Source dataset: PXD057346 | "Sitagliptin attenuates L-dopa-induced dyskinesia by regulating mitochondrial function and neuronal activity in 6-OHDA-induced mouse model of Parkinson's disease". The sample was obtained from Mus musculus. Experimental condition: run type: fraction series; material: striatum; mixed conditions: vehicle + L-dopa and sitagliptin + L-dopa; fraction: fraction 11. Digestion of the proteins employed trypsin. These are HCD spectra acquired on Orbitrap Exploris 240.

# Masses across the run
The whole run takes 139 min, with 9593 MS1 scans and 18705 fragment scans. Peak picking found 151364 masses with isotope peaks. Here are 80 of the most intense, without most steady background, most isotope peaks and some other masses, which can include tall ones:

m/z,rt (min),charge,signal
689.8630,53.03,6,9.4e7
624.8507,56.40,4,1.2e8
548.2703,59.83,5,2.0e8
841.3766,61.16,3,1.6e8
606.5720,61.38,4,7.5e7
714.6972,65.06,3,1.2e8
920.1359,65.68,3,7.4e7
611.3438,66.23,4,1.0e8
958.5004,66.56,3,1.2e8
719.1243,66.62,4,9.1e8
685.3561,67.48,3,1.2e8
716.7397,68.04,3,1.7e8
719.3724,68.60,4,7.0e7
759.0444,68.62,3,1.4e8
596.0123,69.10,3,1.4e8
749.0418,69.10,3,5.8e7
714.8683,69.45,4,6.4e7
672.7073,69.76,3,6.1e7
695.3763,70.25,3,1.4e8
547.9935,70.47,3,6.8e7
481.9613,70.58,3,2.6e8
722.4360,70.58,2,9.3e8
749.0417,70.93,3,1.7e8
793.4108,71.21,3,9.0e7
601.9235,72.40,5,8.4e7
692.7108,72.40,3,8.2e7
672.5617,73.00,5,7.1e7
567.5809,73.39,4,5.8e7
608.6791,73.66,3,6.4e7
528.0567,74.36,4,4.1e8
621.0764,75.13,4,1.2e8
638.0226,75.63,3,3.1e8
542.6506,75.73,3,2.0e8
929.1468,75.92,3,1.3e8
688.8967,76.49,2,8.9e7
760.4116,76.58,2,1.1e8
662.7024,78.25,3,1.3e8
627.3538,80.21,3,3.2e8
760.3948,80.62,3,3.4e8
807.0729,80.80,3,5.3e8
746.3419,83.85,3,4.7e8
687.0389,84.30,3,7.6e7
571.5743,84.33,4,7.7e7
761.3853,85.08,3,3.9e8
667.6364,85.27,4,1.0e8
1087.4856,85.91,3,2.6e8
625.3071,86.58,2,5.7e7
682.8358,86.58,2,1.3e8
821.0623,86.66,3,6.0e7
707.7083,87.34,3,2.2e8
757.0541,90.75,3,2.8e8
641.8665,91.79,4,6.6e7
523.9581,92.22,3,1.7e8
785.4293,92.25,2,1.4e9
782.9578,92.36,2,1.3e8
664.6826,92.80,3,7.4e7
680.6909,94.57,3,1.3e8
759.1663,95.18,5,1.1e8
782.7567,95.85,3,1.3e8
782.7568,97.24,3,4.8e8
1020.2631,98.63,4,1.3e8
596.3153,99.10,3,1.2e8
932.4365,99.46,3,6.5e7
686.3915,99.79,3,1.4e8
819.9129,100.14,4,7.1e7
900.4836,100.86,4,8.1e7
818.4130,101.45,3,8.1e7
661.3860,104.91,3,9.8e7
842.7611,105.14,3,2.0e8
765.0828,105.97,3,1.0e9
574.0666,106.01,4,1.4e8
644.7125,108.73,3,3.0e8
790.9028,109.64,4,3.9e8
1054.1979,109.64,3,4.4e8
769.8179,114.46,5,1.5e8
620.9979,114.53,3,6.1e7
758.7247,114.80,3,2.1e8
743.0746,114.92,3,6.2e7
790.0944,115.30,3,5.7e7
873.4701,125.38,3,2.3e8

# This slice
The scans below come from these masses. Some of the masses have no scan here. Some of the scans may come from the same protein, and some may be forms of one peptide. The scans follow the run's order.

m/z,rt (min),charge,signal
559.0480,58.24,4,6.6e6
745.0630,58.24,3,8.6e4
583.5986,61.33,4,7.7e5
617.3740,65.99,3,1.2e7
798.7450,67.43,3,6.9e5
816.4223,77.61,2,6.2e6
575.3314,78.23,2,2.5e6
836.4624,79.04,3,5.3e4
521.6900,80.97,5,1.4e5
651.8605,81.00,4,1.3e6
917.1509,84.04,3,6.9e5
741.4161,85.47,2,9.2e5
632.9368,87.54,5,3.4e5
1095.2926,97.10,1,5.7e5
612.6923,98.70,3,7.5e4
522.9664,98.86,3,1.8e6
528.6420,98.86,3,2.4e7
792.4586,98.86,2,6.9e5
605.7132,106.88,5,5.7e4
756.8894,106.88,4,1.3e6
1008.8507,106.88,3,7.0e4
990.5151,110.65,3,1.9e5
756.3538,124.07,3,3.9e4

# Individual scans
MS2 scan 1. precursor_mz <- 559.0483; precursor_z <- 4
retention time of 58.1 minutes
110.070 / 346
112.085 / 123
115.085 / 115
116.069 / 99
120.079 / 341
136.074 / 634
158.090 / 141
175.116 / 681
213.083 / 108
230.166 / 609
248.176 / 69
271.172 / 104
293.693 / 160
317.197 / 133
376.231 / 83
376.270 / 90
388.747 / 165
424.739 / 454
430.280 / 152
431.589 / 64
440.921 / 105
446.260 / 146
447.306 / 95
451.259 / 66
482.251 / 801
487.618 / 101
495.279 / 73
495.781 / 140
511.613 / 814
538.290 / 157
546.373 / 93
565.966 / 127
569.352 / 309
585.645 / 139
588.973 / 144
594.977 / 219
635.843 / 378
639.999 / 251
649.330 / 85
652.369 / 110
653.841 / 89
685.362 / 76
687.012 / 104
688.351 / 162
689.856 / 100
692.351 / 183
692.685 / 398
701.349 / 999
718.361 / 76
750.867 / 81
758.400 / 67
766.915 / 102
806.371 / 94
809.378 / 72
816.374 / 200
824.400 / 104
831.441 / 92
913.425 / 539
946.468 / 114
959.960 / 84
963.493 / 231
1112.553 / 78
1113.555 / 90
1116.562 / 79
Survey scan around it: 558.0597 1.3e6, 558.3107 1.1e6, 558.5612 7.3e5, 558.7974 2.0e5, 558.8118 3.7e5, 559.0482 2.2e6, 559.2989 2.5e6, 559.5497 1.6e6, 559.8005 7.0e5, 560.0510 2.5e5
Candidate peptides:
1. (+229.16)-SLRFDDK(+229.16)PDYSYLR (99%)
Source protein: Casein kinase I isoform delta (Csnk1d, Q9DC28) (or a close relative)
Fragment matches:
110.070 / 346 [?]
112.085 / 123 [imm R-NH3]
115.085 / 115 [?]
116.069 / 99 [?]
120.079 / 341 [imm F]
136.074 / 634 [imm Y]
158.090 / 141 [y1-NH3]
175.116 / 681 [y1]
213.083 / 108 [int. PD]
230.166 / 609 [whole tag]
248.176 / 69 [?]
271.172 / 104 [y2-NH3]
293.693 / 160 [b3++]
317.197 / 133 [b1]
376.231 / 83 [?]
376.270 / 90 [?]
388.747 / 165 [?]
424.739 / 454 [b5++]
430.280 / 152 [b2]
431.589 / 64 [?]
440.921 / 105 [b7+++]
446.260 / 146 [?]
447.306 / 95 [?]
451.259 / 66 [y3]
482.251 / 801 [b6++]
487.618 / 101 [?]
495.279 / 73 [?]
495.781 / 140 [?]
511.613 / 814 [b9+++]
538.290 / 157 [y4]
546.373 / 93 [?]
565.966 / 127 [b10+++]
569.352 / 309 [b3-NH3]
585.645 / 139 [?]
588.973 / 144 [?]
594.977 / 219 [b11+++]
635.843 / 378 [y8++]
639.999 / 251 [?]
649.330 / 85 [b12+++]
652.369 / 110 [b7-NH3++]
653.841 / 89 [?]
685.362 / 76 [int. DDK(+229.16)P]
687.012 / 104 [?]
688.351 / 162 [?]
689.856 / 100 [?]
692.351 / 183 [?]
692.685 / 398 [?]
701.349 / 999 [y5]
718.361 / 76 [?]
750.867 / 81 [y10++]
758.400 / 67 [b9-NH3++]
766.915 / 102 [b9++]
806.371 / 94 [?]
809.378 / 72 [?]
816.374 / 200 [y6]
824.400 / 104 [y11++]
831.441 / 92 [b5-NH3]
913.425 / 539 [y7]
946.468 / 114 [b6-NH3]
959.960 / 84 [?]
963.493 / 231 [b6]
1112.553 / 78 [?]
1113.555 / 90 [?]
1116.562 / 79 [?]

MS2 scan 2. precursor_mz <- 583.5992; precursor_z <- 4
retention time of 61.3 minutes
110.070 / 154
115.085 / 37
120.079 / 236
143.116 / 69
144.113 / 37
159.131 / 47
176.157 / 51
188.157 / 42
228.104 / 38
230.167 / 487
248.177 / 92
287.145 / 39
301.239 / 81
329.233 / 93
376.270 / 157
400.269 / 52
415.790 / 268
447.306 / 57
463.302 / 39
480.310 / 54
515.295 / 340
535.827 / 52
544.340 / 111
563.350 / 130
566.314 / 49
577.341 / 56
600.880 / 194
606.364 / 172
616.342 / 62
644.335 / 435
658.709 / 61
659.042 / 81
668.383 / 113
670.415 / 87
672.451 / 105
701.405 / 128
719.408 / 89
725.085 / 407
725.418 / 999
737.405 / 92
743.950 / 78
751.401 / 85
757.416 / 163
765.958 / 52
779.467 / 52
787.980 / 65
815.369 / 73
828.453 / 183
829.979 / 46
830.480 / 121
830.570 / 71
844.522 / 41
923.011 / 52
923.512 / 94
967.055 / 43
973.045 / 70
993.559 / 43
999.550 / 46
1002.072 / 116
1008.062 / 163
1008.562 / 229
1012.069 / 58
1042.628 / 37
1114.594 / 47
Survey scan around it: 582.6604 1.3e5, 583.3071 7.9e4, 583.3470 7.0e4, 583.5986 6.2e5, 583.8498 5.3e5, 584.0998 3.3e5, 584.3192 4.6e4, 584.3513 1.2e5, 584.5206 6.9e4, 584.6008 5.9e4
Candidate peptides:
1. (+229.16)-VADEIAFRLQEPK(+229.16)K(+229.16) (99%)
Source protein: Phosphorylated adapter RNA export protein (Phax, Q9JJT9)
Fragment matches:
110.070 / 154 [?]
115.085 / 37 [?]
120.079 / 236 [imm F]
143.116 / 69 [?]
144.113 / 37 [?]
159.131 / 47 [?]
176.157 / 51 [?]
188.157 / 42 [?]
228.104 / 38 [?]
230.167 / 487 [whole tag]
248.177 / 92 [?]
287.145 / 39 [?]
301.239 / 81 [a1]
329.233 / 93 [b1]
376.270 / 157 [y1]
400.269 / 52 [b2]
415.790 / 268 [y3++]
447.306 / 57 [?]
463.302 / 39 [?]
480.310 / 54 [y4++]
515.295 / 340 [b3]
535.827 / 52 [y5-NH3++]
544.340 / 111 [y5++]
563.350 / 130 [y10+++]
566.314 / 49 [b8++]
577.341 / 56 [?]
600.880 / 194 [y6++]
606.364 / 172 [y11+++]
616.342 / 62 [a4]
644.335 / 435 [b4]
658.709 / 61 [?]
659.042 / 81 [?]
668.383 / 113 [y13+++]
670.415 / 87 [y7-NH3++]
672.451 / 105 [?]
701.405 / 128 [?]
719.408 / 89 [?]
725.085 / 407 [?]
725.418 / 999 [?]
737.405 / 92 [?]
743.950 / 78 [y8-NH3++]
751.401 / 85 [b11++]
757.416 / 163 [b5]
765.958 / 52 [?]
779.467 / 52 [y9-NH3++]
787.980 / 65 [y9++]
815.369 / 73 [?]
828.453 / 183 [b6]
829.979 / 46 [?]
830.480 / 121 [?]
830.570 / 71 [y3]
844.522 / 41 [y10++]
923.011 / 52 [?]
923.512 / 94 [?]
967.055 / 43 [?]
973.045 / 70 [?]
993.559 / 43 [y13-NH3++]
999.550 / 46 [?]
1002.072 / 116 [y13++]
1008.062 / 163 [?]
1008.562 / 229 [?]
1012.069 / 58 [?]
1042.628 / 37 [?]
1114.594 / 47 [b8-NH3]

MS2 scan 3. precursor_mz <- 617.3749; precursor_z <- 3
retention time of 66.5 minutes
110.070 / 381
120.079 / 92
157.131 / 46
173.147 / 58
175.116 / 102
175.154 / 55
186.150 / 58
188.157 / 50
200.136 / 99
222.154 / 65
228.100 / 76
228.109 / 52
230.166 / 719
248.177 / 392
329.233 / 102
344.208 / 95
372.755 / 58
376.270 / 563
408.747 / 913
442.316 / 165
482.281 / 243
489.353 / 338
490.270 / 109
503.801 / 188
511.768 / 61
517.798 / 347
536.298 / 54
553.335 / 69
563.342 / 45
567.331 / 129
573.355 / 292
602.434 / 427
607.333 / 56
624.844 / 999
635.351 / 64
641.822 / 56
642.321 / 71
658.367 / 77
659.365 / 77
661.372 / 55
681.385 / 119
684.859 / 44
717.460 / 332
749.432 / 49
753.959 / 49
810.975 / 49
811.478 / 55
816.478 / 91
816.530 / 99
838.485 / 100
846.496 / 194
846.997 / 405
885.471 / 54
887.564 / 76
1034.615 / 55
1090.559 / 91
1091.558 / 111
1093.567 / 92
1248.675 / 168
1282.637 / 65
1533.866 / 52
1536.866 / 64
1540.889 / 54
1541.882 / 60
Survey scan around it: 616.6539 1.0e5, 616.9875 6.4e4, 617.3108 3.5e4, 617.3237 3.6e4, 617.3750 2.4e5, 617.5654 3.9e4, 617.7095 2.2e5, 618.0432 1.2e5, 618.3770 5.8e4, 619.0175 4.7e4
Candidate peptides:
1. (+229.16)-NK(+229.16)DFAVDIIK(+229.16) (99%)
Source protein: Inorganic pyrophosphatase (Ppa1, Q9D819)
Fragment matches:
110.070 / 381 [?]
120.079 / 92 [imm F]
157.131 / 46 [?]
173.147 / 58 [?]
175.116 / 102 [?]
175.154 / 55 [?]
186.150 / 58 [?]
188.157 / 50 [?]
200.136 / 99 [?]
222.154 / 65 [?]
228.100 / 76 [?]
228.109 / 52 [?]
230.166 / 719 [whole tag]
248.177 / 392 [?]
329.233 / 102 [?]
344.208 / 95 [b1]
372.755 / 58 [?]
376.270 / 563 [y1]
408.747 / 913 [b3++]
442.316 / 165 [?]
482.281 / 243 [b4++]
489.353 / 338 [y2]
490.270 / 109 [?]
503.801 / 188 [?]
511.768 / 61 [?]
517.798 / 347 [b5++]
536.298 / 54 [?]
553.335 / 69 [?]
563.342 / 45 [?]
567.331 / 129 [b6++]
573.355 / 292 [?]
602.434 / 427 [y3]
607.333 / 56 [?]
624.844 / 999 [b7++]
635.351 / 64 [?]
641.822 / 56 [?]
642.321 / 71 [?]
658.367 / 77 [?]
659.365 / 77 [?]
661.372 / 55 [?]
681.385 / 119 [b8++]
684.859 / 44 [?]
717.460 / 332 [y4]
749.432 / 49 [?]
753.959 / 49 [y9++]
810.975 / 49 [?]
811.478 / 55 [?]
816.478 / 91 [b3]
816.530 / 99 [y5]
838.485 / 100 [?]
846.496 / 194 [?]
846.997 / 405 [?]
885.471 / 54 [?]
887.564 / 76 [y6]
1034.615 / 55 [?]
1090.559 / 91 [?]
1091.558 / 111 [?]
1093.567 / 92 [?]
1248.675 / 168 [b7]
1282.637 / 65 [?]
1533.866 / 52 [?]
1536.866 / 64 [?]
1540.889 / 54 [?]
1541.882 / 60 [?]

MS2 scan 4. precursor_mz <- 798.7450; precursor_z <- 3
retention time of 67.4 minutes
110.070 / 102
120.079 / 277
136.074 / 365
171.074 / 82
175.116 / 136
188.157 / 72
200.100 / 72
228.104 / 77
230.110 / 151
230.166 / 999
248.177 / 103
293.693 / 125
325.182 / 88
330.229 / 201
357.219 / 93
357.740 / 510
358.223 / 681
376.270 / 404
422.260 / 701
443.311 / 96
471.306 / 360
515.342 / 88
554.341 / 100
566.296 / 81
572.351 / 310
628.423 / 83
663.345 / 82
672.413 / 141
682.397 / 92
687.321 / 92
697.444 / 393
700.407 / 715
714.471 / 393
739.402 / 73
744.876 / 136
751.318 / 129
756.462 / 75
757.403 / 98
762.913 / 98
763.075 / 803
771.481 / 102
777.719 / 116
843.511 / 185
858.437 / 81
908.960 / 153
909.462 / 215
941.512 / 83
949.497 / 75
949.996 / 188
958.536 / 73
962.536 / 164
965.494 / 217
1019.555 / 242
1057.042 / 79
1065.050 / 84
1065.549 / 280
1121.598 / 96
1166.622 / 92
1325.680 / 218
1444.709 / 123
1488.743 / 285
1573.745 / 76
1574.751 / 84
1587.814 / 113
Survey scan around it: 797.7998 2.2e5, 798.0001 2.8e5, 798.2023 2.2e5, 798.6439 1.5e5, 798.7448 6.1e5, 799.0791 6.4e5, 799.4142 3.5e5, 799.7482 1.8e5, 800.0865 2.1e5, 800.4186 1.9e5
Candidate peptides:
1. (+229.16)-QLPM(+15.99)YLPREDVQDLIYR (30%)
Source protein: PMS1 homolog 1, mismatch repair system component (Pms1, Q8K119), if the peptide is right
Fragment matches:
110.070 / 102 [?]
120.079 / 277 [?]
136.074 / 365 [imm Y]
171.074 / 82 [?]
175.116 / 136 [y1]
188.157 / 72 [?]
200.100 / 72 [?]
228.104 / 77 [?]
230.110 / 151 [?]
230.166 / 999 [whole tag]
248.177 / 103 [?]
293.693 / 125 [?]
325.182 / 88 [?]
330.229 / 201 [a1]
357.219 / 93 [?]
357.740 / 510 [?]
358.223 / 681 [b1]
376.270 / 404 [?]
422.260 / 701 [?]
443.311 / 96 [a2]
471.306 / 360 [b2]
515.342 / 88 [?]
554.341 / 100 [?]
566.296 / 81 [?]
572.351 / 310 [?]
628.423 / 83 [?]
663.345 / 82 [?]
672.413 / 141 [?]
682.397 / 92 [?]
687.321 / 92 [?]
697.444 / 393 [?]
700.407 / 715 [?]
714.471 / 393 [?]
739.402 / 73 [?]
744.876 / 136 [b10++]
751.318 / 129 [?]
756.462 / 75 [?]
757.403 / 98 [?]
762.913 / 98 [?]
763.075 / 803 [?]
771.481 / 102 [?]
777.719 / 116 [?]
843.511 / 185 [?]
858.437 / 81 [b12++]
908.960 / 153 [?]
909.462 / 215 [?]
941.512 / 83 [?]
949.497 / 75 [?]
949.996 / 188 [?]
958.536 / 73 [?]
962.536 / 164 [?]
965.494 / 217 [?]
1019.555 / 242 [?]
1057.042 / 79 [?]
1065.050 / 84 [?]
1065.549 / 280 [?]
1121.598 / 96 [?]
1166.622 / 92 [?]
1325.680 / 218 [?]
1444.709 / 123 [?]
1488.743 / 285 [b10]
1573.745 / 76 [?]
1574.751 / 84 [?]
1587.814 / 113 [b11]

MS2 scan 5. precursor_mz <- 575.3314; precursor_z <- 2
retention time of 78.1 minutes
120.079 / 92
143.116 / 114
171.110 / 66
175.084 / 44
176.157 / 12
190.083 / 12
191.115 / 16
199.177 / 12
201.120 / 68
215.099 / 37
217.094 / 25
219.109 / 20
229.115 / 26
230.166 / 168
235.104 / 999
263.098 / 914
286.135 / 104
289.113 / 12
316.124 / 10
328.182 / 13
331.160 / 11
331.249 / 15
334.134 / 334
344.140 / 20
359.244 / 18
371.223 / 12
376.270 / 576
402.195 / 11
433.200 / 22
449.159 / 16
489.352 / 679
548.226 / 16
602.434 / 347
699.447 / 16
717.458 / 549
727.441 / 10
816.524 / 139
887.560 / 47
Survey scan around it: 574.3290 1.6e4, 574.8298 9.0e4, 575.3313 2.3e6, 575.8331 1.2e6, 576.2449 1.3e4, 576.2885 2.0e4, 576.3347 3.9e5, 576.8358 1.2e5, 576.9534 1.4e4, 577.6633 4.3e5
Compared with scan 3, this peptide measures about 700.45 Da lighter. Recurring here: that scan's y1, y2, y3, y4, y5 and y6. Moved by the same mass: scan 3's b7 to 548.226 (b5 here).
Candidate peptides:
1. DFAVDIIK(+229.16) (99%)
Source protein: Inorganic pyrophosphatase (Ppa1, Q9D819)
Fragment matches:
120.079 / 92 [imm F]
143.116 / 114 [int. AV-CO]
171.110 / 66 [int. AV]
175.084 / 44 [?]
176.157 / 12 [?]
190.083 / 12 [?]
191.115 / 16 [int. FA-CO]
199.177 / 12 [?]
201.120 / 68 [int. DI-CO]
215.099 / 37 [int. VD]
217.094 / 25 [?]
219.109 / 20 [int. FA]
229.115 / 26 [int. DI]
230.166 / 168 [whole tag]
235.104 / 999 [a2]
263.098 / 914 [b2]
286.135 / 104 [int. AVD]
289.113 / 12 [?]
316.124 / 10 [b3-H2O]
328.182 / 13 [int. VDI]
331.160 / 11 [?]
331.249 / 15 [?]
334.134 / 334 [b3]
344.140 / 20 [?]
359.244 / 18 [y1-NH3]
371.223 / 12 [?]
376.270 / 576 [y1]
402.195 / 11 [?]
433.200 / 22 [b4]
449.159 / 16 [?]
489.352 / 679 [y2]
548.226 / 16 [b5]
602.434 / 347 [y3]
699.447 / 16 [y4-H2O]
717.458 / 549 [y4]
727.441 / 10 [?]
816.524 / 139 [y5]
887.560 / 47 [y6]

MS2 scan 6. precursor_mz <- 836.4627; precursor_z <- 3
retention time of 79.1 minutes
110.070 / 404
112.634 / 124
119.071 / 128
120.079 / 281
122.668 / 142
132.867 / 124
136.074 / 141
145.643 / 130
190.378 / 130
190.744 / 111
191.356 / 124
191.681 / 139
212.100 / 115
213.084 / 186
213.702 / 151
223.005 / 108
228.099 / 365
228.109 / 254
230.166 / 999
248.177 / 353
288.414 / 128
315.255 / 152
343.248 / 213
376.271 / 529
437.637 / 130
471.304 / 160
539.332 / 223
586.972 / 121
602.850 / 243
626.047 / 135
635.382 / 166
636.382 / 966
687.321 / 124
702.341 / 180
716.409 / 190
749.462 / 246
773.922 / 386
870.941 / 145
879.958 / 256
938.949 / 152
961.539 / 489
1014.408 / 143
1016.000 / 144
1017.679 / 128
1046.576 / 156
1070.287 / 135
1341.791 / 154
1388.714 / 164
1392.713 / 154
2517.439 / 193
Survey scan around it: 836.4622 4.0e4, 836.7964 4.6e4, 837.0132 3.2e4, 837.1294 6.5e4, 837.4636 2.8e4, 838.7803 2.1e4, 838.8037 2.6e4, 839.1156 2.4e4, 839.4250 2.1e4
Candidate peptides:
1. (+229.16)-IQNFK(+229.16)N(+0.98)NLDPDLPYK(+229.16) (60%)
2. (+229.16)-IQN(+0.98)FK(+229.16)NNLDPDLPYK(+229.16) (35%)
Source protein: Dehydrogenase/reductase SDR family member 7 (Dhrs7, Q9CXR1)
Fragment matches (top candidate):
110.070 / 404 [?]
112.634 / 124 [?]
119.071 / 128 [?]
120.079 / 281 [imm F]
122.668 / 142 [?]
132.867 / 124 [?]
136.074 / 141 [imm Y]
145.643 / 130 [?]
190.378 / 130 [?]
190.744 / 111 [?]
191.356 / 124 [?]
191.681 / 139 [?]
212.100 / 115 [?]
213.084 / 186 [?]
213.702 / 151 [?]
223.005 / 108 [?]
228.099 / 365 [?]
228.109 / 254 [?]
230.166 / 999 [whole tag]
248.177 / 353 [?]
288.414 / 128 [?]
315.255 / 152 [a1]
343.248 / 213 [b1]
376.271 / 529 [y1]
437.637 / 130 [?]
471.304 / 160 [b2]
539.332 / 223 [y2]
586.972 / 121 [?]
602.850 / 243 [b6++]
626.047 / 135 [?]
635.382 / 166 [?]
636.382 / 966 [y3]
687.321 / 124 [?]
702.341 / 180 [?]
716.409 / 190 [b8++]
749.462 / 246 [y4]
773.922 / 386 [b9++]
870.941 / 145 [?]
879.958 / 256 [b11++]
938.949 / 152 [?]
961.539 / 489 [y6]
1014.408 / 143 [?]
1016.000 / 144 [?]
1017.679 / 128 [?]
1046.576 / 156 [?]
1070.287 / 135 [?]
1341.791 / 154 [?]
1388.714 / 164 [?]
1392.713 / 154 [?]
2517.439 / 193 [?]

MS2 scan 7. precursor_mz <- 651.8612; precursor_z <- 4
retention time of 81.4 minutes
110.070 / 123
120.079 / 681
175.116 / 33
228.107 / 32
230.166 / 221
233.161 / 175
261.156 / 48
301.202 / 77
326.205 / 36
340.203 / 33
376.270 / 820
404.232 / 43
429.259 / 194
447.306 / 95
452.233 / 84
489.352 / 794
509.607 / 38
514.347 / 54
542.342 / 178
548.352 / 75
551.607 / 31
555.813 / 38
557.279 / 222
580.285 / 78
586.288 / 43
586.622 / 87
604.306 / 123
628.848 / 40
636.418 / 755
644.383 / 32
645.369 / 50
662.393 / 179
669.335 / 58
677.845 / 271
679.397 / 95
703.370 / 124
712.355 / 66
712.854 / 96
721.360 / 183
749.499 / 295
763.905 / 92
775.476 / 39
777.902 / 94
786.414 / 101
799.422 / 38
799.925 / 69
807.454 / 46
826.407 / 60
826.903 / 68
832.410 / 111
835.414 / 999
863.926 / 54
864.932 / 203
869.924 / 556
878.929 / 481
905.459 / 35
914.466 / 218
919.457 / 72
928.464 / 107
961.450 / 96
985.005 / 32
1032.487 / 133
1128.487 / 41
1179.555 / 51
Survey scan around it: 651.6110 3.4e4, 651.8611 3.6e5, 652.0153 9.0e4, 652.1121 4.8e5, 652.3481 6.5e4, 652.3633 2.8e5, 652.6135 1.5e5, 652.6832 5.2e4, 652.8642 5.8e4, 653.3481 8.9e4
Candidate peptides:
1. (+229.16)-AQIHQFREDSLDSVLFLK(+229.16) (99%)
Source protein: Cullin-4B (Cul4b, A2A432)
Fragment matches:
110.070 / 123 [imm H]
120.079 / 681 [imm F]
175.116 / 33 [?]
228.107 / 32 [?]
230.166 / 221 [whole tag]
233.161 / 175 [int. LF-CO]
261.156 / 48 [int. LF]
301.202 / 77 [b1]
326.205 / 36 [?]
340.203 / 33 [b4++]
376.270 / 820 [y1]
404.232 / 43 [b5++]
429.259 / 194 [b2]
447.306 / 95 [?]
452.233 / 84 [b9+++]
489.352 / 794 [y2]
509.607 / 38 [?]
514.347 / 54 [a3]
542.342 / 178 [b3]
548.352 / 75 [?]
551.607 / 31 [?]
555.813 / 38 [b7++]
557.279 / 222 [b12+++]
580.285 / 78 [?]
586.288 / 43 [b13+++]
586.622 / 87 [b13+++ isotope]
604.306 / 123 [?]
628.848 / 40 [?]
636.418 / 755 [y3]
644.383 / 32 [?]
645.369 / 50 [?]
662.393 / 179 [?]
669.335 / 58 [b9-NH3++]
677.845 / 271 [b9++]
679.397 / 95 [b4]
703.370 / 124 [?]
712.355 / 66 [b10-H2O++]
712.854 / 96 [b10-NH3++]
721.360 / 183 [b10++]
749.499 / 295 [y4]
763.905 / 92 [?]
775.476 / 39 [?]
777.902 / 94 [b11++]
786.414 / 101 [?]
799.422 / 38 [?]
799.925 / 69 [?]
807.454 / 46 [b5]
826.407 / 60 [b12-H2O++]
826.903 / 68 [b12-NH3++]
832.410 / 111 [?]
835.414 / 999 [b12++]
863.926 / 54 [?]
864.932 / 203 [?]
869.924 / 556 [b13-H2O++]
878.929 / 481 [b13++]
905.459 / 35 [?]
914.466 / 218 [?]
919.457 / 72 [b14-H2O++]
928.464 / 107 [b14++]
961.450 / 96 [?]
985.005 / 32 [b15++]
1032.487 / 133 [?]
1128.487 / 41 [?]
1179.555 / 51 [?]

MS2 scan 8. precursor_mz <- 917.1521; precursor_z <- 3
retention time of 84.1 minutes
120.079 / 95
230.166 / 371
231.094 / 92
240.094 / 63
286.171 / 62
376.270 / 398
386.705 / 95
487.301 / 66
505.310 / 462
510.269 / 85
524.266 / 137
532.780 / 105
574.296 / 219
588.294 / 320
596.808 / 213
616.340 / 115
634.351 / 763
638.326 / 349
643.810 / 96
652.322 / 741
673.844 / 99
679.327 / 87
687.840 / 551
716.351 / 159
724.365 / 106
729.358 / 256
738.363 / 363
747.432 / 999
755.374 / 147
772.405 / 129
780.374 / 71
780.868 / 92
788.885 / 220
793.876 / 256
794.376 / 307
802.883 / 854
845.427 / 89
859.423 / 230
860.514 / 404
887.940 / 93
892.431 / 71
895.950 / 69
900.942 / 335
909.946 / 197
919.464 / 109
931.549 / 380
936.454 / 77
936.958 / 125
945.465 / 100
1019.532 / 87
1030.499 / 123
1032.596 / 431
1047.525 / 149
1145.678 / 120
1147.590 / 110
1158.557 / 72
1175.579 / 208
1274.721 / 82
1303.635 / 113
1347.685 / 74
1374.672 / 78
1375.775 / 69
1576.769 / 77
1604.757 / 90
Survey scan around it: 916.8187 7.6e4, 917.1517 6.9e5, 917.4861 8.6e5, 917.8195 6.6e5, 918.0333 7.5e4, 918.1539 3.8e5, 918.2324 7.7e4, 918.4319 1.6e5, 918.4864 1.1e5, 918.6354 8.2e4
Candidate peptides:
1. (+229.16)-QREEFQQQATELTAIIEEK(+229.16) (95%)
Source protein: Golgin subfamily A member 1 (Golga1, Q9CW79)
Fragment matches:
120.079 / 95 [imm F]
230.166 / 371 [whole tag]
231.094 / 92 [int. TE]
240.094 / 63 [?]
286.171 / 62 [int. LTA]
376.270 / 398 [y1]
386.705 / 95 [b4++]
487.301 / 66 [y2-H2O]
505.310 / 462 [y2]
510.269 / 85 [?]
524.266 / 137 [b6++]
532.780 / 105 [?]
574.296 / 219 [?]
588.294 / 320 [b7++]
596.808 / 213 [?]
616.340 / 115 [y3-H2O]
634.351 / 763 [y3]
638.326 / 349 [?]
643.810 / 96 [b8-NH3++]
652.322 / 741 [b8++]
673.844 / 99 [?]
679.327 / 87 [b9-NH3++]
687.840 / 551 [b9++]
716.351 / 159 [?]
724.365 / 106 [?]
729.358 / 256 [b10-H2O++]
738.363 / 363 [b10++]
747.432 / 999 [y4]
755.374 / 147 [b4-NH3]
772.405 / 129 [b4]
780.374 / 71 [?]
780.868 / 92 [?]
788.885 / 220 [?]
793.876 / 256 [b11-H2O++]
794.376 / 307 [b11-NH3++]
802.883 / 854 [b11++]
845.427 / 89 [?]
859.423 / 230 [b12++]
860.514 / 404 [y5]
887.940 / 93 [?]
892.431 / 71 [?]
895.950 / 69 [?]
900.942 / 335 [b13-H2O++]
909.946 / 197 [b13++]
919.464 / 109 [b5]
931.549 / 380 [y6]
936.454 / 77 [b14-H2O++]
936.958 / 125 [b14-NH3++]
945.465 / 100 [b14++]
1019.532 / 87 [a6]
1030.499 / 123 [b6-NH3]
1032.596 / 431 [y7]
1047.525 / 149 [b6]
1145.678 / 120 [y8]
1147.590 / 110 [a7]
1158.557 / 72 [b7-NH3]
1175.579 / 208 [b7]
1274.721 / 82 [y9]
1303.635 / 113 [b8]
1347.685 / 74 [?]
1374.672 / 78 [b9]
1375.775 / 69 [y10]
1576.769 / 77 [a11]
1604.757 / 90 [b11]

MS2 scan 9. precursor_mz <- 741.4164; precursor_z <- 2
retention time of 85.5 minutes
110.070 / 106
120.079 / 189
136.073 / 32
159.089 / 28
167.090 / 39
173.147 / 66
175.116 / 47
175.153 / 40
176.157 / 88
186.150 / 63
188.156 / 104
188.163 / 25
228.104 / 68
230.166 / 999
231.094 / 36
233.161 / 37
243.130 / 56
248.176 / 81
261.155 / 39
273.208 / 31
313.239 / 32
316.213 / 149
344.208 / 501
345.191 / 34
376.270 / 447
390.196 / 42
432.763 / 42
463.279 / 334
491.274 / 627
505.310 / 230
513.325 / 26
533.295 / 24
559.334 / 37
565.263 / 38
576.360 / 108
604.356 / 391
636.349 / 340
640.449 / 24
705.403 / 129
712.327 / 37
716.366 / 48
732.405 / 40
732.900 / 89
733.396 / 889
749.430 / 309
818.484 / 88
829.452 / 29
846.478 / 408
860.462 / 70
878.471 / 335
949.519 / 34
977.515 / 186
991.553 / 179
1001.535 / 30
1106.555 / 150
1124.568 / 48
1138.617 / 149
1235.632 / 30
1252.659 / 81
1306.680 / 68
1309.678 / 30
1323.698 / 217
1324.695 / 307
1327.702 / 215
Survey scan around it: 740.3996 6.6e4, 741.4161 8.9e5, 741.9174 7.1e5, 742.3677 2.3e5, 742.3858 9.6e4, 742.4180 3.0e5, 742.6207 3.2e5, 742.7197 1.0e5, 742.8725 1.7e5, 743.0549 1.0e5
Candidate peptides:
1. (+229.16)-NFIELMEK(+229.16) (99%)
Source protein: Voltage-dependent calcium channel subunit alpha-2/delta-2 (Cacna2d2, Q6PHS9)
Fragment matches:
110.070 / 106 [?]
120.079 / 189 [imm F]
136.073 / 32 [?]
159.089 / 28 [?]
167.090 / 39 [?]
173.147 / 66 [?]
175.116 / 47 [?]
175.153 / 40 [?]
176.157 / 88 [?]
186.150 / 63 [?]
188.156 / 104 [?]
188.163 / 25 [?]
228.104 / 68 [?]
230.166 / 999 [whole tag]
231.094 / 36 [?]
233.161 / 37 [int. FI-CO]
243.130 / 56 [int. IE]
248.176 / 81 [?]
261.155 / 39 [int. FI]
273.208 / 31 [?]
313.239 / 32 [?]
316.213 / 149 [a1]
344.208 / 501 [b1]
345.191 / 34 [?]
376.270 / 447 [y1]
390.196 / 42 [int. FIE]
432.763 / 42 [?]
463.279 / 334 [a2]
491.274 / 627 [b2]
505.310 / 230 [y2]
513.325 / 26 [?]
533.295 / 24 [?]
559.334 / 37 [?]
565.263 / 38 [?]
576.360 / 108 [a3]
604.356 / 391 [b3]
636.349 / 340 [y3]
640.449 / 24 [?]
705.403 / 129 [a4]
712.327 / 37 [?]
716.366 / 48 [b4-NH3]
732.405 / 40 [y4-NH3]
732.900 / 89 [p-NH3++]
733.396 / 889 [b4]
749.430 / 309 [y4]
818.484 / 88 [a5]
829.452 / 29 [b5-NH3]
846.478 / 408 [b5]
860.462 / 70 [y5-H2O]
878.471 / 335 [y5]
949.519 / 34 [a6]
977.515 / 186 [b6]
991.553 / 179 [y6]
1001.535 / 30 [?]
1106.555 / 150 [b7]
1124.568 / 48 [?]
1138.617 / 149 [y7]
1235.632 / 30 [?]
1252.659 / 81 [?]
1306.680 / 68 [?]
1309.678 / 30 [?]
1323.698 / 217 [?]
1324.695 / 307 [?]
1327.702 / 215 [?]

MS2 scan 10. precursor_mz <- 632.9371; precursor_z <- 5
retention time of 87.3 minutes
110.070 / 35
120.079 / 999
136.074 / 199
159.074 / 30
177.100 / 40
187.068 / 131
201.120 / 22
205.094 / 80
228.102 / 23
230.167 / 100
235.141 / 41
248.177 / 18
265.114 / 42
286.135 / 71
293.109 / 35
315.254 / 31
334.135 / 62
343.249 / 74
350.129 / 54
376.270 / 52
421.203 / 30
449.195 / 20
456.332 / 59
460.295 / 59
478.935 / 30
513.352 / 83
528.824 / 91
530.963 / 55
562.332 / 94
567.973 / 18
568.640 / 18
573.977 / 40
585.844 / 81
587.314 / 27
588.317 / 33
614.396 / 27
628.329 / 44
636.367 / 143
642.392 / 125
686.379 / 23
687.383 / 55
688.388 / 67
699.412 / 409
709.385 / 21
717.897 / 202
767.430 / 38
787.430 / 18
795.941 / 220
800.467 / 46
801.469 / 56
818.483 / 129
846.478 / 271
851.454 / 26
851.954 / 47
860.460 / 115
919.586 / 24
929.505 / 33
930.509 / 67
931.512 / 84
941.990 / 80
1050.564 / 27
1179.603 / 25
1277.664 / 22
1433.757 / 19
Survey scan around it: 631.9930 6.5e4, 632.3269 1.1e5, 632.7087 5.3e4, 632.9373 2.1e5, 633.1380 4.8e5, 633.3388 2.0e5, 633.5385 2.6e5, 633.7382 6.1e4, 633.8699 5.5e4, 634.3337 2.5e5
Candidate peptides:
1. (+229.16)-ILGEGFFGEVYEGVYTNHK(+229.16)GEK(+229.16) (99%)
Source protein: Protein-tyrosine kinase 2-beta (Ptk2b, Q9QVP9)
Fragment matches:
110.070 / 35 [imm H]
120.079 / 999 [imm F]
136.074 / 199 [imm Y]
159.074 / 30 [int. GE-CO]
177.100 / 40 [int. GF-CO]
187.068 / 131 [int. GE]
201.120 / 22 [?]
205.094 / 80 [int. GF]
228.102 / 23 [?]
230.167 / 100 [whole tag]
235.141 / 41 [?]
248.177 / 18 [?]
265.114 / 42 [int. YT]
286.135 / 71 [int. GEV]
293.109 / 35 [int. YE]
315.254 / 31 [a1]
334.135 / 62 [int. EGF]
343.249 / 74 [b1]
350.129 / 54 [int. YEG]
376.270 / 52 [y1]
421.203 / 30 [int. GVYT]
449.195 / 20 [int. GEVY]
456.332 / 59 [b2]
460.295 / 59 [y4++]
478.935 / 30 [y8+++]
513.352 / 83 [b3]
528.824 / 91 [y5++]
530.963 / 55 [y10+++]
562.332 / 94 [y3]
567.973 / 18 [?]
568.640 / 18 [?]
573.977 / 40 [y11+++]
585.844 / 81 [y6++]
587.314 / 27 [?]
588.317 / 33 [?]
614.396 / 27 [a4]
628.329 / 44 [y12+++]
636.367 / 143 [y7++]
642.392 / 125 [b4]
686.379 / 23 [?]
687.383 / 55 [?]
688.388 / 67 [?]
699.412 / 409 [b5]
709.385 / 21 [y8-NH3++]
717.897 / 202 [y8++]
767.430 / 38 [y9++]
787.430 / 18 [y10-NH3++]
795.941 / 220 [y10++]
800.467 / 46 [?]
801.469 / 56 [?]
818.483 / 129 [a6]
846.478 / 271 [b6]
851.454 / 26 [y11-H2O++]
851.954 / 47 [y11-NH3++]
860.460 / 115 [y11++]
919.586 / 24 [y4]
929.505 / 33 [?]
930.509 / 67 [?]
931.512 / 84 [?]
941.990 / 80 [y12++]
1050.564 / 27 [b8]
1179.603 / 25 [b9]
1277.664 / 22 [?]
1433.757 / 19 [?]

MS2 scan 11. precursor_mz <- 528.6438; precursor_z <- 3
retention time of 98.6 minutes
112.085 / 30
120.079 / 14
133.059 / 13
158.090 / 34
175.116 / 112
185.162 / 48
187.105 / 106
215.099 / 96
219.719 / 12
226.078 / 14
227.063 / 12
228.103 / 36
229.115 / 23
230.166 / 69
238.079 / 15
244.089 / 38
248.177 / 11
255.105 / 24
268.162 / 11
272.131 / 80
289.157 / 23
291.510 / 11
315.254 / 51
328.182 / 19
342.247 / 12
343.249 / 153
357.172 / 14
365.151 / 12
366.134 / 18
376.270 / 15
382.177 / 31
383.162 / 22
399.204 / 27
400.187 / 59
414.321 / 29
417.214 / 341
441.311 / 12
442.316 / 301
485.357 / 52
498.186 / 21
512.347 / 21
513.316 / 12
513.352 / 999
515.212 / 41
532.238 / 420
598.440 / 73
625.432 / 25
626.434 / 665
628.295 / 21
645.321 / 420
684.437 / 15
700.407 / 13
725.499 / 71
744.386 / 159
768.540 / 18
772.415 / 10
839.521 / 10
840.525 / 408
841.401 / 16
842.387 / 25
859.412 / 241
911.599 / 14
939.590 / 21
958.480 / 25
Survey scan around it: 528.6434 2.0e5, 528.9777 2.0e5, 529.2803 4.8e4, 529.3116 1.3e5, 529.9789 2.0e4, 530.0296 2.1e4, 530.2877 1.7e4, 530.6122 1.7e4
Candidate peptides:
1. (+229.16)-LVAIVDVIDQNR (99%)
Source protein: Large ribosomal subunit protein eL14 (Rpl14, Q9CR57)
Fragment matches:
112.085 / 30 [imm R-NH3]
120.079 / 14 [?]
133.059 / 13 [?]
158.090 / 34 [y1-NH3]
175.116 / 112 [y1]
185.162 / 48 [?]
187.105 / 106 [int. VD-CO]
215.099 / 96 [int. VD]
219.719 / 12 [?]
226.078 / 14 [?]
227.063 / 12 [?]
228.103 / 36 [?]
229.115 / 23 [int. ID]
230.166 / 69 [whole tag]
238.079 / 15 [?]
244.089 / 38 [int. DQ]
248.177 / 11 [?]
255.105 / 24 [?]
268.162 / 11 [?]
272.131 / 80 [y2-NH3]
289.157 / 23 [y2]
291.510 / 11 [?]
315.254 / 51 [a1]
328.182 / 19 [int. IVD]
342.247 / 12 [?]
343.249 / 153 [b1]
357.172 / 14 [int. IDQ]
365.151 / 12 [?]
366.134 / 18 [?]
376.270 / 15 [?]
382.177 / 31 [?]
383.162 / 22 [?]
399.204 / 27 [y3-H2O]
400.187 / 59 [y3-NH3]
414.321 / 29 [a2]
417.214 / 341 [y3]
441.311 / 12 [?]
442.316 / 301 [b2]
485.357 / 52 [a3]
498.186 / 21 [?]
512.347 / 21 [?]
513.316 / 12 [?]
513.352 / 999 [b3]
515.212 / 41 [y4-NH3]
532.238 / 420 [y4]
598.440 / 73 [a4]
625.432 / 25 [?]
626.434 / 665 [b4]
628.295 / 21 [y5-NH3]
645.321 / 420 [y5]
684.437 / 15 [?]
700.407 / 13 [?]
725.499 / 71 [b5]
744.386 / 159 [y6]
768.540 / 18 [?]
772.415 / 10 [?]
839.521 / 10 [?]
840.525 / 408 [b6]
841.401 / 16 [y7-H2O]
842.387 / 25 [y7-NH3]
859.412 / 241 [y7]
911.599 / 14 [a7]
939.590 / 21 [b7]
958.480 / 25 [y8]

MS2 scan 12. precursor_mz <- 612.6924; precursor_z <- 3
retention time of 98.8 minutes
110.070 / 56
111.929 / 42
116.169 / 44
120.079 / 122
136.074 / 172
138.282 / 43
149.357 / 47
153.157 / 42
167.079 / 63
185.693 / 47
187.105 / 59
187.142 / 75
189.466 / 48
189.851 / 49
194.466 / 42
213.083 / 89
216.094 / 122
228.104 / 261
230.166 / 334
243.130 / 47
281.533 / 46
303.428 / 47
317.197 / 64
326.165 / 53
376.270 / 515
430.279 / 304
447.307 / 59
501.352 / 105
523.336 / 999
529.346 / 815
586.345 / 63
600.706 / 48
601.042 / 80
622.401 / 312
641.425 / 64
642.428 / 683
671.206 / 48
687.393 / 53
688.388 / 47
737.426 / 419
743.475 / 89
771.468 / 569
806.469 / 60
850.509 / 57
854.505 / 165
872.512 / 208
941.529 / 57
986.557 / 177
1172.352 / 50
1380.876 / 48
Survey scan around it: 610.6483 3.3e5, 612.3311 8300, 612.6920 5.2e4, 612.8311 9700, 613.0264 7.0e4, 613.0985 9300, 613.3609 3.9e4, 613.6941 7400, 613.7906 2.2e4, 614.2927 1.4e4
Candidate peptides:
1. (+229.16)-SLVLETNLDVFK(+229.16) (99%)
Source protein: Dehydrogenase/reductase SDR family member 7 (Dhrs7, Q9CXR1)
Fragment matches:
110.070 / 56 [?]
111.929 / 42 [?]
116.169 / 44 [?]
120.079 / 122 [imm F]
136.074 / 172 [?]
138.282 / 43 [?]
149.357 / 47 [?]
153.157 / 42 [?]
167.079 / 63 [?]
185.693 / 47 [?]
187.105 / 59 [?]
187.142 / 75 [?]
189.466 / 48 [?]
189.851 / 49 [?]
194.466 / 42 [?]
213.083 / 89 [?]
216.094 / 122 [int. TN]
228.104 / 261 [?]
230.166 / 334 [whole tag]
243.130 / 47 [int. LE]
281.533 / 46 [?]
303.428 / 47 [?]
317.197 / 64 [b1]
326.165 / 53 [?]
376.270 / 515 [y1]
430.279 / 304 [b2]
447.307 / 59 [?]
501.352 / 105 [a3]
523.336 / 999 [y2]
529.346 / 815 [b3]
586.345 / 63 [?]
600.706 / 48 [?]
601.042 / 80 [?]
622.401 / 312 [y3]
641.425 / 64 [?]
642.428 / 683 [b4]
671.206 / 48 [?]
687.393 / 53 [?]
688.388 / 47 [?]
737.426 / 419 [y4]
743.475 / 89 [a5]
771.468 / 569 [b5]
806.469 / 60 [?]
850.509 / 57 [y5]
854.505 / 165 [b6-H2O]
872.512 / 208 [b6]
941.529 / 57 [?]
986.557 / 177 [b7]
1172.352 / 50 [?]
1380.876 / 48 [?]

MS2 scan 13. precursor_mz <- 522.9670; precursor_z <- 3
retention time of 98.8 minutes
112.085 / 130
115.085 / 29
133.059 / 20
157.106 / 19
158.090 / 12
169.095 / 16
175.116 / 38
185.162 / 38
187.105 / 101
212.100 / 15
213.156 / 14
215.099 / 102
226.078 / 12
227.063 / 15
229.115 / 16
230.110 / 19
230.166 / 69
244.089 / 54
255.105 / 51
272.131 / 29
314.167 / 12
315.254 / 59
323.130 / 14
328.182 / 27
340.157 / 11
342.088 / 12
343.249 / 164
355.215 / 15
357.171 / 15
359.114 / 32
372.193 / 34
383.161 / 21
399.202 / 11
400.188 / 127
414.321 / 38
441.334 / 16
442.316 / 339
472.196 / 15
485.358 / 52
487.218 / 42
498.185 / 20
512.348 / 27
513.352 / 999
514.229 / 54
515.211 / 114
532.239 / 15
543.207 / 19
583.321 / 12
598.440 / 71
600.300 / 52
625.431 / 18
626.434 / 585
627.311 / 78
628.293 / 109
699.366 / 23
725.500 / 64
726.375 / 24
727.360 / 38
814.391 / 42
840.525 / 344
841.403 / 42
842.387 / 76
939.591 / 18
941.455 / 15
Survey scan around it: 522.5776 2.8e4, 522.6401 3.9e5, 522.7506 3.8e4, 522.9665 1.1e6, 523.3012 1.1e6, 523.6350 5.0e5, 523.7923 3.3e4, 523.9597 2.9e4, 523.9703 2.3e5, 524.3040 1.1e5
Relative to scan 11, this peptide measures about 17.03 Da lighter. The peaks in common include that scan's b1, b2, b3, b4, b5, b6, b7 and y1. Shifted by that mass: that scan's y2 to 272.131, y3 to 400.188, y4 to 515.211, y5 to 628.293, y6 to 727.360.
Candidate peptides:
1. (+229.16)-LVAIVDVIDQN(-17.03)R (75%)
Source protein: Large ribosomal subunit protein eL14 (Rpl14, Q9CR57), if the peptide is right
Fragment matches:
112.085 / 130 [imm R-NH3]
115.085 / 29 [?]
133.059 / 20 [?]
157.106 / 19 [y1-H2O]
158.090 / 12 [y1-NH3]
169.095 / 16 [?]
175.116 / 38 [y1]
185.162 / 38 [int. IV-CO]
187.105 / 101 [int. VD-CO]
212.100 / 15 [?]
213.156 / 14 [int. IV]
215.099 / 102 [int. VD]
226.078 / 12 [int. QN(-17.03)]
227.063 / 15 [?]
229.115 / 16 [int. ID]
230.110 / 19 [?]
230.166 / 69 [whole tag]
244.089 / 54 [int. DQ]
255.105 / 51 [y2-NH3]
272.131 / 29 [y2]
314.167 / 12 [int. VDV]
315.254 / 59 [a1]
323.130 / 14 [?]
328.182 / 27 [int. IVD]
340.157 / 11 [?]
342.088 / 12 [?]
343.249 / 164 [b1]
355.215 / 15 [?]
357.171 / 15 [int. IDQ]
359.114 / 32 [?]
372.193 / 34 [?]
383.161 / 21 [y3-NH3]
399.202 / 11 [?]
400.188 / 127 [y3]
414.321 / 38 [a2]
441.334 / 16 [?]
442.316 / 339 [b2]
472.196 / 15 [?]
485.358 / 52 [a3]
487.218 / 42 [?]
498.185 / 20 [y4-NH3]
512.348 / 27 [?]
513.352 / 999 [b3]
514.229 / 54 [?]
515.211 / 114 [y4]
532.239 / 15 [?]
543.207 / 19 [?]
583.321 / 12 [?]
598.440 / 71 [a4]
600.300 / 52 [?]
625.431 / 18 [?]
626.434 / 585 [b4]
627.311 / 78 [?]
628.293 / 109 [y5]
699.366 / 23 [?]
725.500 / 64 [b5]
726.375 / 24 [?]
727.360 / 38 [y6]
814.391 / 42 [?]
840.525 / 344 [b6]
841.403 / 42 [?]
842.387 / 76 [y7]
939.591 / 18 [b7]
941.455 / 15 [y8]

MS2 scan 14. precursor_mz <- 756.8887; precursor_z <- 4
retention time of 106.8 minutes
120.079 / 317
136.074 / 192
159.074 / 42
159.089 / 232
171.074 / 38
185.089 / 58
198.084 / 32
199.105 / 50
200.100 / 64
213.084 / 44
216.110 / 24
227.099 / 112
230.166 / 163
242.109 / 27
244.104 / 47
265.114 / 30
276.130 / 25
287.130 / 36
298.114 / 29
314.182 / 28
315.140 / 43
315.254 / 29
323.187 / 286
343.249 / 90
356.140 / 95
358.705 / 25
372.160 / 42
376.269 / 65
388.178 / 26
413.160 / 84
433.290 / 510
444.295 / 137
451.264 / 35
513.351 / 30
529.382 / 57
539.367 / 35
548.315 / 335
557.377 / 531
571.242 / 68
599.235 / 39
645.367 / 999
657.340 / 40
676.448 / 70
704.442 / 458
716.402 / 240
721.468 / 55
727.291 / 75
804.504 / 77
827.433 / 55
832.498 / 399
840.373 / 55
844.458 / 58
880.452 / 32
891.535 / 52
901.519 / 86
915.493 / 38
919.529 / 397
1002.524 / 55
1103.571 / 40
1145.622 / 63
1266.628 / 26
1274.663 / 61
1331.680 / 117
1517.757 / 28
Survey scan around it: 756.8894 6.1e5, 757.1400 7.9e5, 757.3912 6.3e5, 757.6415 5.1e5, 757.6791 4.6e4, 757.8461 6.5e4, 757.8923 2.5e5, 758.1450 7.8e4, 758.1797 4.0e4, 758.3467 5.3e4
Candidate peptides:
1. (+229.16)-ITLFQSPEEGWQLYTSAQAPDGK(+229.16) (99%)
Source protein: Olfactomedin 2 (Olfm2, A0A1L1SV46)
Fragment matches:
120.079 / 317 [imm F]
136.074 / 192 [imm Y]
159.074 / 42 [int. SA]
159.089 / 232 [imm W]
171.074 / 38 [?]
185.089 / 58 [int. SP]
198.084 / 32 [?]
199.105 / 50 [int. PE-CO]
200.100 / 64 [int. AQ]
213.084 / 44 [int. PD]
216.110 / 24 [int. GW-CO]
227.099 / 112 [int. PE]
230.166 / 163 [whole tag]
242.109 / 27 [?]
244.104 / 47 [int. GW]
265.114 / 30 [int. YT]
276.130 / 25 [int. FQ]
287.130 / 36 [int. SAQ]
298.114 / 29 [?]
314.182 / 28 [y4-H2O++]
315.140 / 43 [int. WQ]
315.254 / 29 [a1]
323.187 / 286 [y4++]
343.249 / 90 [b1]
356.140 / 95 [int. PEE]
358.705 / 25 [y5++]
372.160 / 42 [int. GWQ]
376.269 / 65 [y1]
388.178 / 26 [int. TSAQ]
413.160 / 84 [int. PEEG]
433.290 / 510 [y2]
444.295 / 137 [b2]
451.264 / 35 [?]
513.351 / 30 [?]
529.382 / 57 [a3]
539.367 / 35 [b3-H2O]
548.315 / 335 [y3]
557.377 / 531 [b3]
571.242 / 68 [?]
599.235 / 39 [int. PEEGW]
645.367 / 999 [y4]
657.340 / 40 [?]
676.448 / 70 [a4]
704.442 / 458 [b4]
716.402 / 240 [y5]
721.468 / 55 [?]
727.291 / 75 [int. PEEGWQ]
804.504 / 77 [a5]
827.433 / 55 [y6-NH3]
832.498 / 399 [b5]
840.373 / 55 [?]
844.458 / 58 [y6]
880.452 / 32 [?]
891.535 / 52 [a6]
901.519 / 86 [b6-H2O]
915.493 / 38 [y7]
919.529 / 397 [b6]
1002.524 / 55 [y8]
1103.571 / 40 [y9]
1145.622 / 63 [b8]
1266.628 / 26 [y10]
1274.663 / 61 [b9]
1331.680 / 117 [b10]
1517.757 / 28 [b11]

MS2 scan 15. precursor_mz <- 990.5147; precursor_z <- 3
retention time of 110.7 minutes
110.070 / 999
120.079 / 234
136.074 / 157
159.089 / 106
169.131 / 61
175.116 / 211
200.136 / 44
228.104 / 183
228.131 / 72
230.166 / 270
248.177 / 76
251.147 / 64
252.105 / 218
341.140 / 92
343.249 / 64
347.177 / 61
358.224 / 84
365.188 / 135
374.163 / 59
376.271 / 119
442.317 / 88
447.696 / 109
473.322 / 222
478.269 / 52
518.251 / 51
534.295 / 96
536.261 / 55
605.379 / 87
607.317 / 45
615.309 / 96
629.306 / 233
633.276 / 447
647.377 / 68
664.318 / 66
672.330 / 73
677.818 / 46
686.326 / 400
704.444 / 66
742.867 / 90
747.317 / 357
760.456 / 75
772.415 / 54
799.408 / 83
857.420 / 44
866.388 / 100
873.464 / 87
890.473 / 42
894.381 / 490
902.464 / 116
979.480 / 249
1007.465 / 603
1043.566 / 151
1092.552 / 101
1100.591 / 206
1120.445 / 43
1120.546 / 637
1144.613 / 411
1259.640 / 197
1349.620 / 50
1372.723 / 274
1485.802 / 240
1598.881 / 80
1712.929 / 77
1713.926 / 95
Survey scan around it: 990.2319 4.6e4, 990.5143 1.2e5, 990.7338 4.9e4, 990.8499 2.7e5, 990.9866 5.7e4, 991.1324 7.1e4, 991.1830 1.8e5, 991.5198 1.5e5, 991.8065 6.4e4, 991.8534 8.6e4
Candidate peptides:
1. (+229.16)-QC(+57.02)N(+0.98)NFLLHNLILDTGITQQLVER (98%)
Source protein: Voltage-dependent calcium channel subunit alpha-2/delta-2 (Cacna2d2, Q6PHS9)
Fragment matches:
110.070 / 999 [imm H]
120.079 / 234 [imm F]
136.074 / 157 [?]
159.089 / 106 [?]
169.131 / 61 [?]
175.116 / 211 [y1]
200.136 / 44 [int. NL-CO]
228.104 / 183 [?]
228.131 / 72 [int. NL]
230.166 / 270 [whole tag]
248.177 / 76 [?]
251.147 / 64 [int. LH]
252.105 / 218 [int. HN]
341.140 / 92 [?]
343.249 / 64 [?]
347.177 / 61 [?]
358.224 / 84 [b1]
365.188 / 135 [int. LHN]
374.163 / 59 [?]
376.271 / 119 [?]
442.317 / 88 [?]
447.696 / 109 [?]
473.322 / 222 [?]
478.269 / 52 [int. LLHN]
518.251 / 51 [b2]
534.295 / 96 [?]
536.261 / 55 [?]
605.379 / 87 [?]
607.317 / 45 [?]
615.309 / 96 [?]
629.306 / 233 [b8++]
633.276 / 447 [b3]
647.377 / 68 [?]
664.318 / 66 [?]
672.330 / 73 [?]
677.818 / 46 [b9-NH3++]
686.326 / 400 [b9++]
704.444 / 66 [?]
742.867 / 90 [b10++]
747.317 / 357 [b4]
760.456 / 75 [?]
772.415 / 54 [y6]
799.408 / 83 [b11++]
857.420 / 44 [?]
866.388 / 100 [a5]
873.464 / 87 [y7]
890.473 / 42 [?]
894.381 / 490 [b5]
902.464 / 116 [?]
979.480 / 249 [?]
1007.465 / 603 [b6]
1043.566 / 151 [y9]
1092.552 / 101 [a7]
1100.591 / 206 [?]
1120.445 / 43 [?]
1120.546 / 637 [b7]
1144.613 / 411 [y10]
1259.640 / 197 [y11]
1349.620 / 50 [?]
1372.723 / 274 [y12]
1485.802 / 240 [y13]
1598.881 / 80 [y14]
1712.929 / 77 [y15]
1713.926 / 95 [y15 isotope]

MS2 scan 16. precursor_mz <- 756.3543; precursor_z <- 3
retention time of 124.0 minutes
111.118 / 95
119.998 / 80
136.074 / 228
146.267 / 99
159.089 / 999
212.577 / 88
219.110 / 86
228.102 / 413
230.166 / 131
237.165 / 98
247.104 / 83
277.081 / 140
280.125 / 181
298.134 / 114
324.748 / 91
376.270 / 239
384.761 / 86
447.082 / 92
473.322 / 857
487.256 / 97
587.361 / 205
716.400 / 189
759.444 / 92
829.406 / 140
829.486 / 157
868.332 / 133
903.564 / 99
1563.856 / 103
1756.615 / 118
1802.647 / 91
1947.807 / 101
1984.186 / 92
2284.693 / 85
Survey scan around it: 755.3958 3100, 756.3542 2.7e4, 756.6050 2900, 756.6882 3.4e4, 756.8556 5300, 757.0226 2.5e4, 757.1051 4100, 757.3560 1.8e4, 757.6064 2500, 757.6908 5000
Candidate peptides: no confident match

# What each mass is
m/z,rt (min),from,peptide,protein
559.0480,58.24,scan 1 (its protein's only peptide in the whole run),(+229.16)-SLRFDDK(+229.16)PDYSYLR,Csnk1d (or a close relative) (rests on one peptide)
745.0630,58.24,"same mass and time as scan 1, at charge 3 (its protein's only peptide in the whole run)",(+229.16)-SLRFDDK(+229.16)PDYSYLR,Csnk1d (or a close relative) (rests on one peptide)
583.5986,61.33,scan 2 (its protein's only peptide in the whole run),(+229.16)-VADEIAFRLQEPK(+229.16)K(+229.16),Phax (rests on one peptide)
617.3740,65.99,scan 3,(+229.16)-NK(+229.16)DFAVDIIK(+229.16),Ppa1
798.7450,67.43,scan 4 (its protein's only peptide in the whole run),(+229.16)-QLPM(+15.99)YLPREDVQDLIYR (only a guess),"Pms1, if the peptide is right (rests on one peptide)"
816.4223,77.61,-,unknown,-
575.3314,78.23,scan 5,DFAVDIIK(+229.16),Ppa1
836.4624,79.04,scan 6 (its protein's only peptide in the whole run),(+229.16)-IQNFK(+229.16)N(+0.98)NLDPDLPYK(+229.16) (site uncertain),Dhrs7 (rests on one peptide)
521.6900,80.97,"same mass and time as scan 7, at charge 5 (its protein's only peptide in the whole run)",(+229.16)-AQIHQFREDSLDSVLFLK(+229.16),Cul4b (rests on one peptide)
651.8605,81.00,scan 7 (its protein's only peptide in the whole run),(+229.16)-AQIHQFREDSLDSVLFLK(+229.16),Cul4b (rests on one peptide)
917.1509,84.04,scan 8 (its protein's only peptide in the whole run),(+229.16)-QREEFQQQATELTAIIEEK(+229.16),Golga1 (rests on one peptide)
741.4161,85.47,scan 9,(+229.16)-NFIELMEK(+229.16),Cacna2d2
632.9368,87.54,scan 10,(+229.16)-ILGEGFFGEVYEGVYTNHK(+229.16)GEK(+229.16),Ptk2b
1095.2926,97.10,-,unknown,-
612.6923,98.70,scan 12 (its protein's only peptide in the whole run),(+229.16)-SLVLETNLDVFK(+229.16),Dhrs7 (rests on one peptide)
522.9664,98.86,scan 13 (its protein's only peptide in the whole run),(+229.16)-LVAIVDVIDQN(-17.03)R (uncertain),"Rpl14, if the peptide is right (rests on one peptide)"
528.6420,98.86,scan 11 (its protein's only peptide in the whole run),(+229.16)-LVAIVDVIDQNR,Rpl14 (rests on one peptide)
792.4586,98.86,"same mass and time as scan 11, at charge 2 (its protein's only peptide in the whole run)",(+229.16)-LVAIVDVIDQNR,Rpl14 (rests on one peptide)
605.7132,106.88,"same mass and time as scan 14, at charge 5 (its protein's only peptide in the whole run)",(+229.16)-ITLFQSPEEGWQLYTSAQAPDGK(+229.16),Olfm2 (rests on one peptide)
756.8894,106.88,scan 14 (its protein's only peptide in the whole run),(+229.16)-ITLFQSPEEGWQLYTSAQAPDGK(+229.16),Olfm2 (rests on one peptide)
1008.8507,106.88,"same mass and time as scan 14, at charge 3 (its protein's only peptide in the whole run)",(+229.16)-ITLFQSPEEGWQLYTSAQAPDGK(+229.16),Olfm2 (rests on one peptide)
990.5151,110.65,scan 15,(+229.16)-QC(+57.02)N(+0.98)NFLLHNLILDTGITQQLVER,Cacna2d2
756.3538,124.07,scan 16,unknown,-

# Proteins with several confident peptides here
- Scans 3 and 5: 2 peptides of Inorganic pyrophosphatase (Ppa1, Q9D819). These scans cover residues 212-221 of its 289 residues.
- Scans 6 and 12: 2 peptides of Dehydrogenase/reductase SDR family member 7 (Dhrs7, Q9CXR1). These scans cover residues 145-156 and 317-331 of its 338 residues.
- Scans 9 and 15: 2 peptides of Voltage-dependent calcium channel subunit alpha-2/delta-2 (Cacna2d2, Q6PHS9). These scans cover residues 710-717 and 724-746 of its 1154 residues.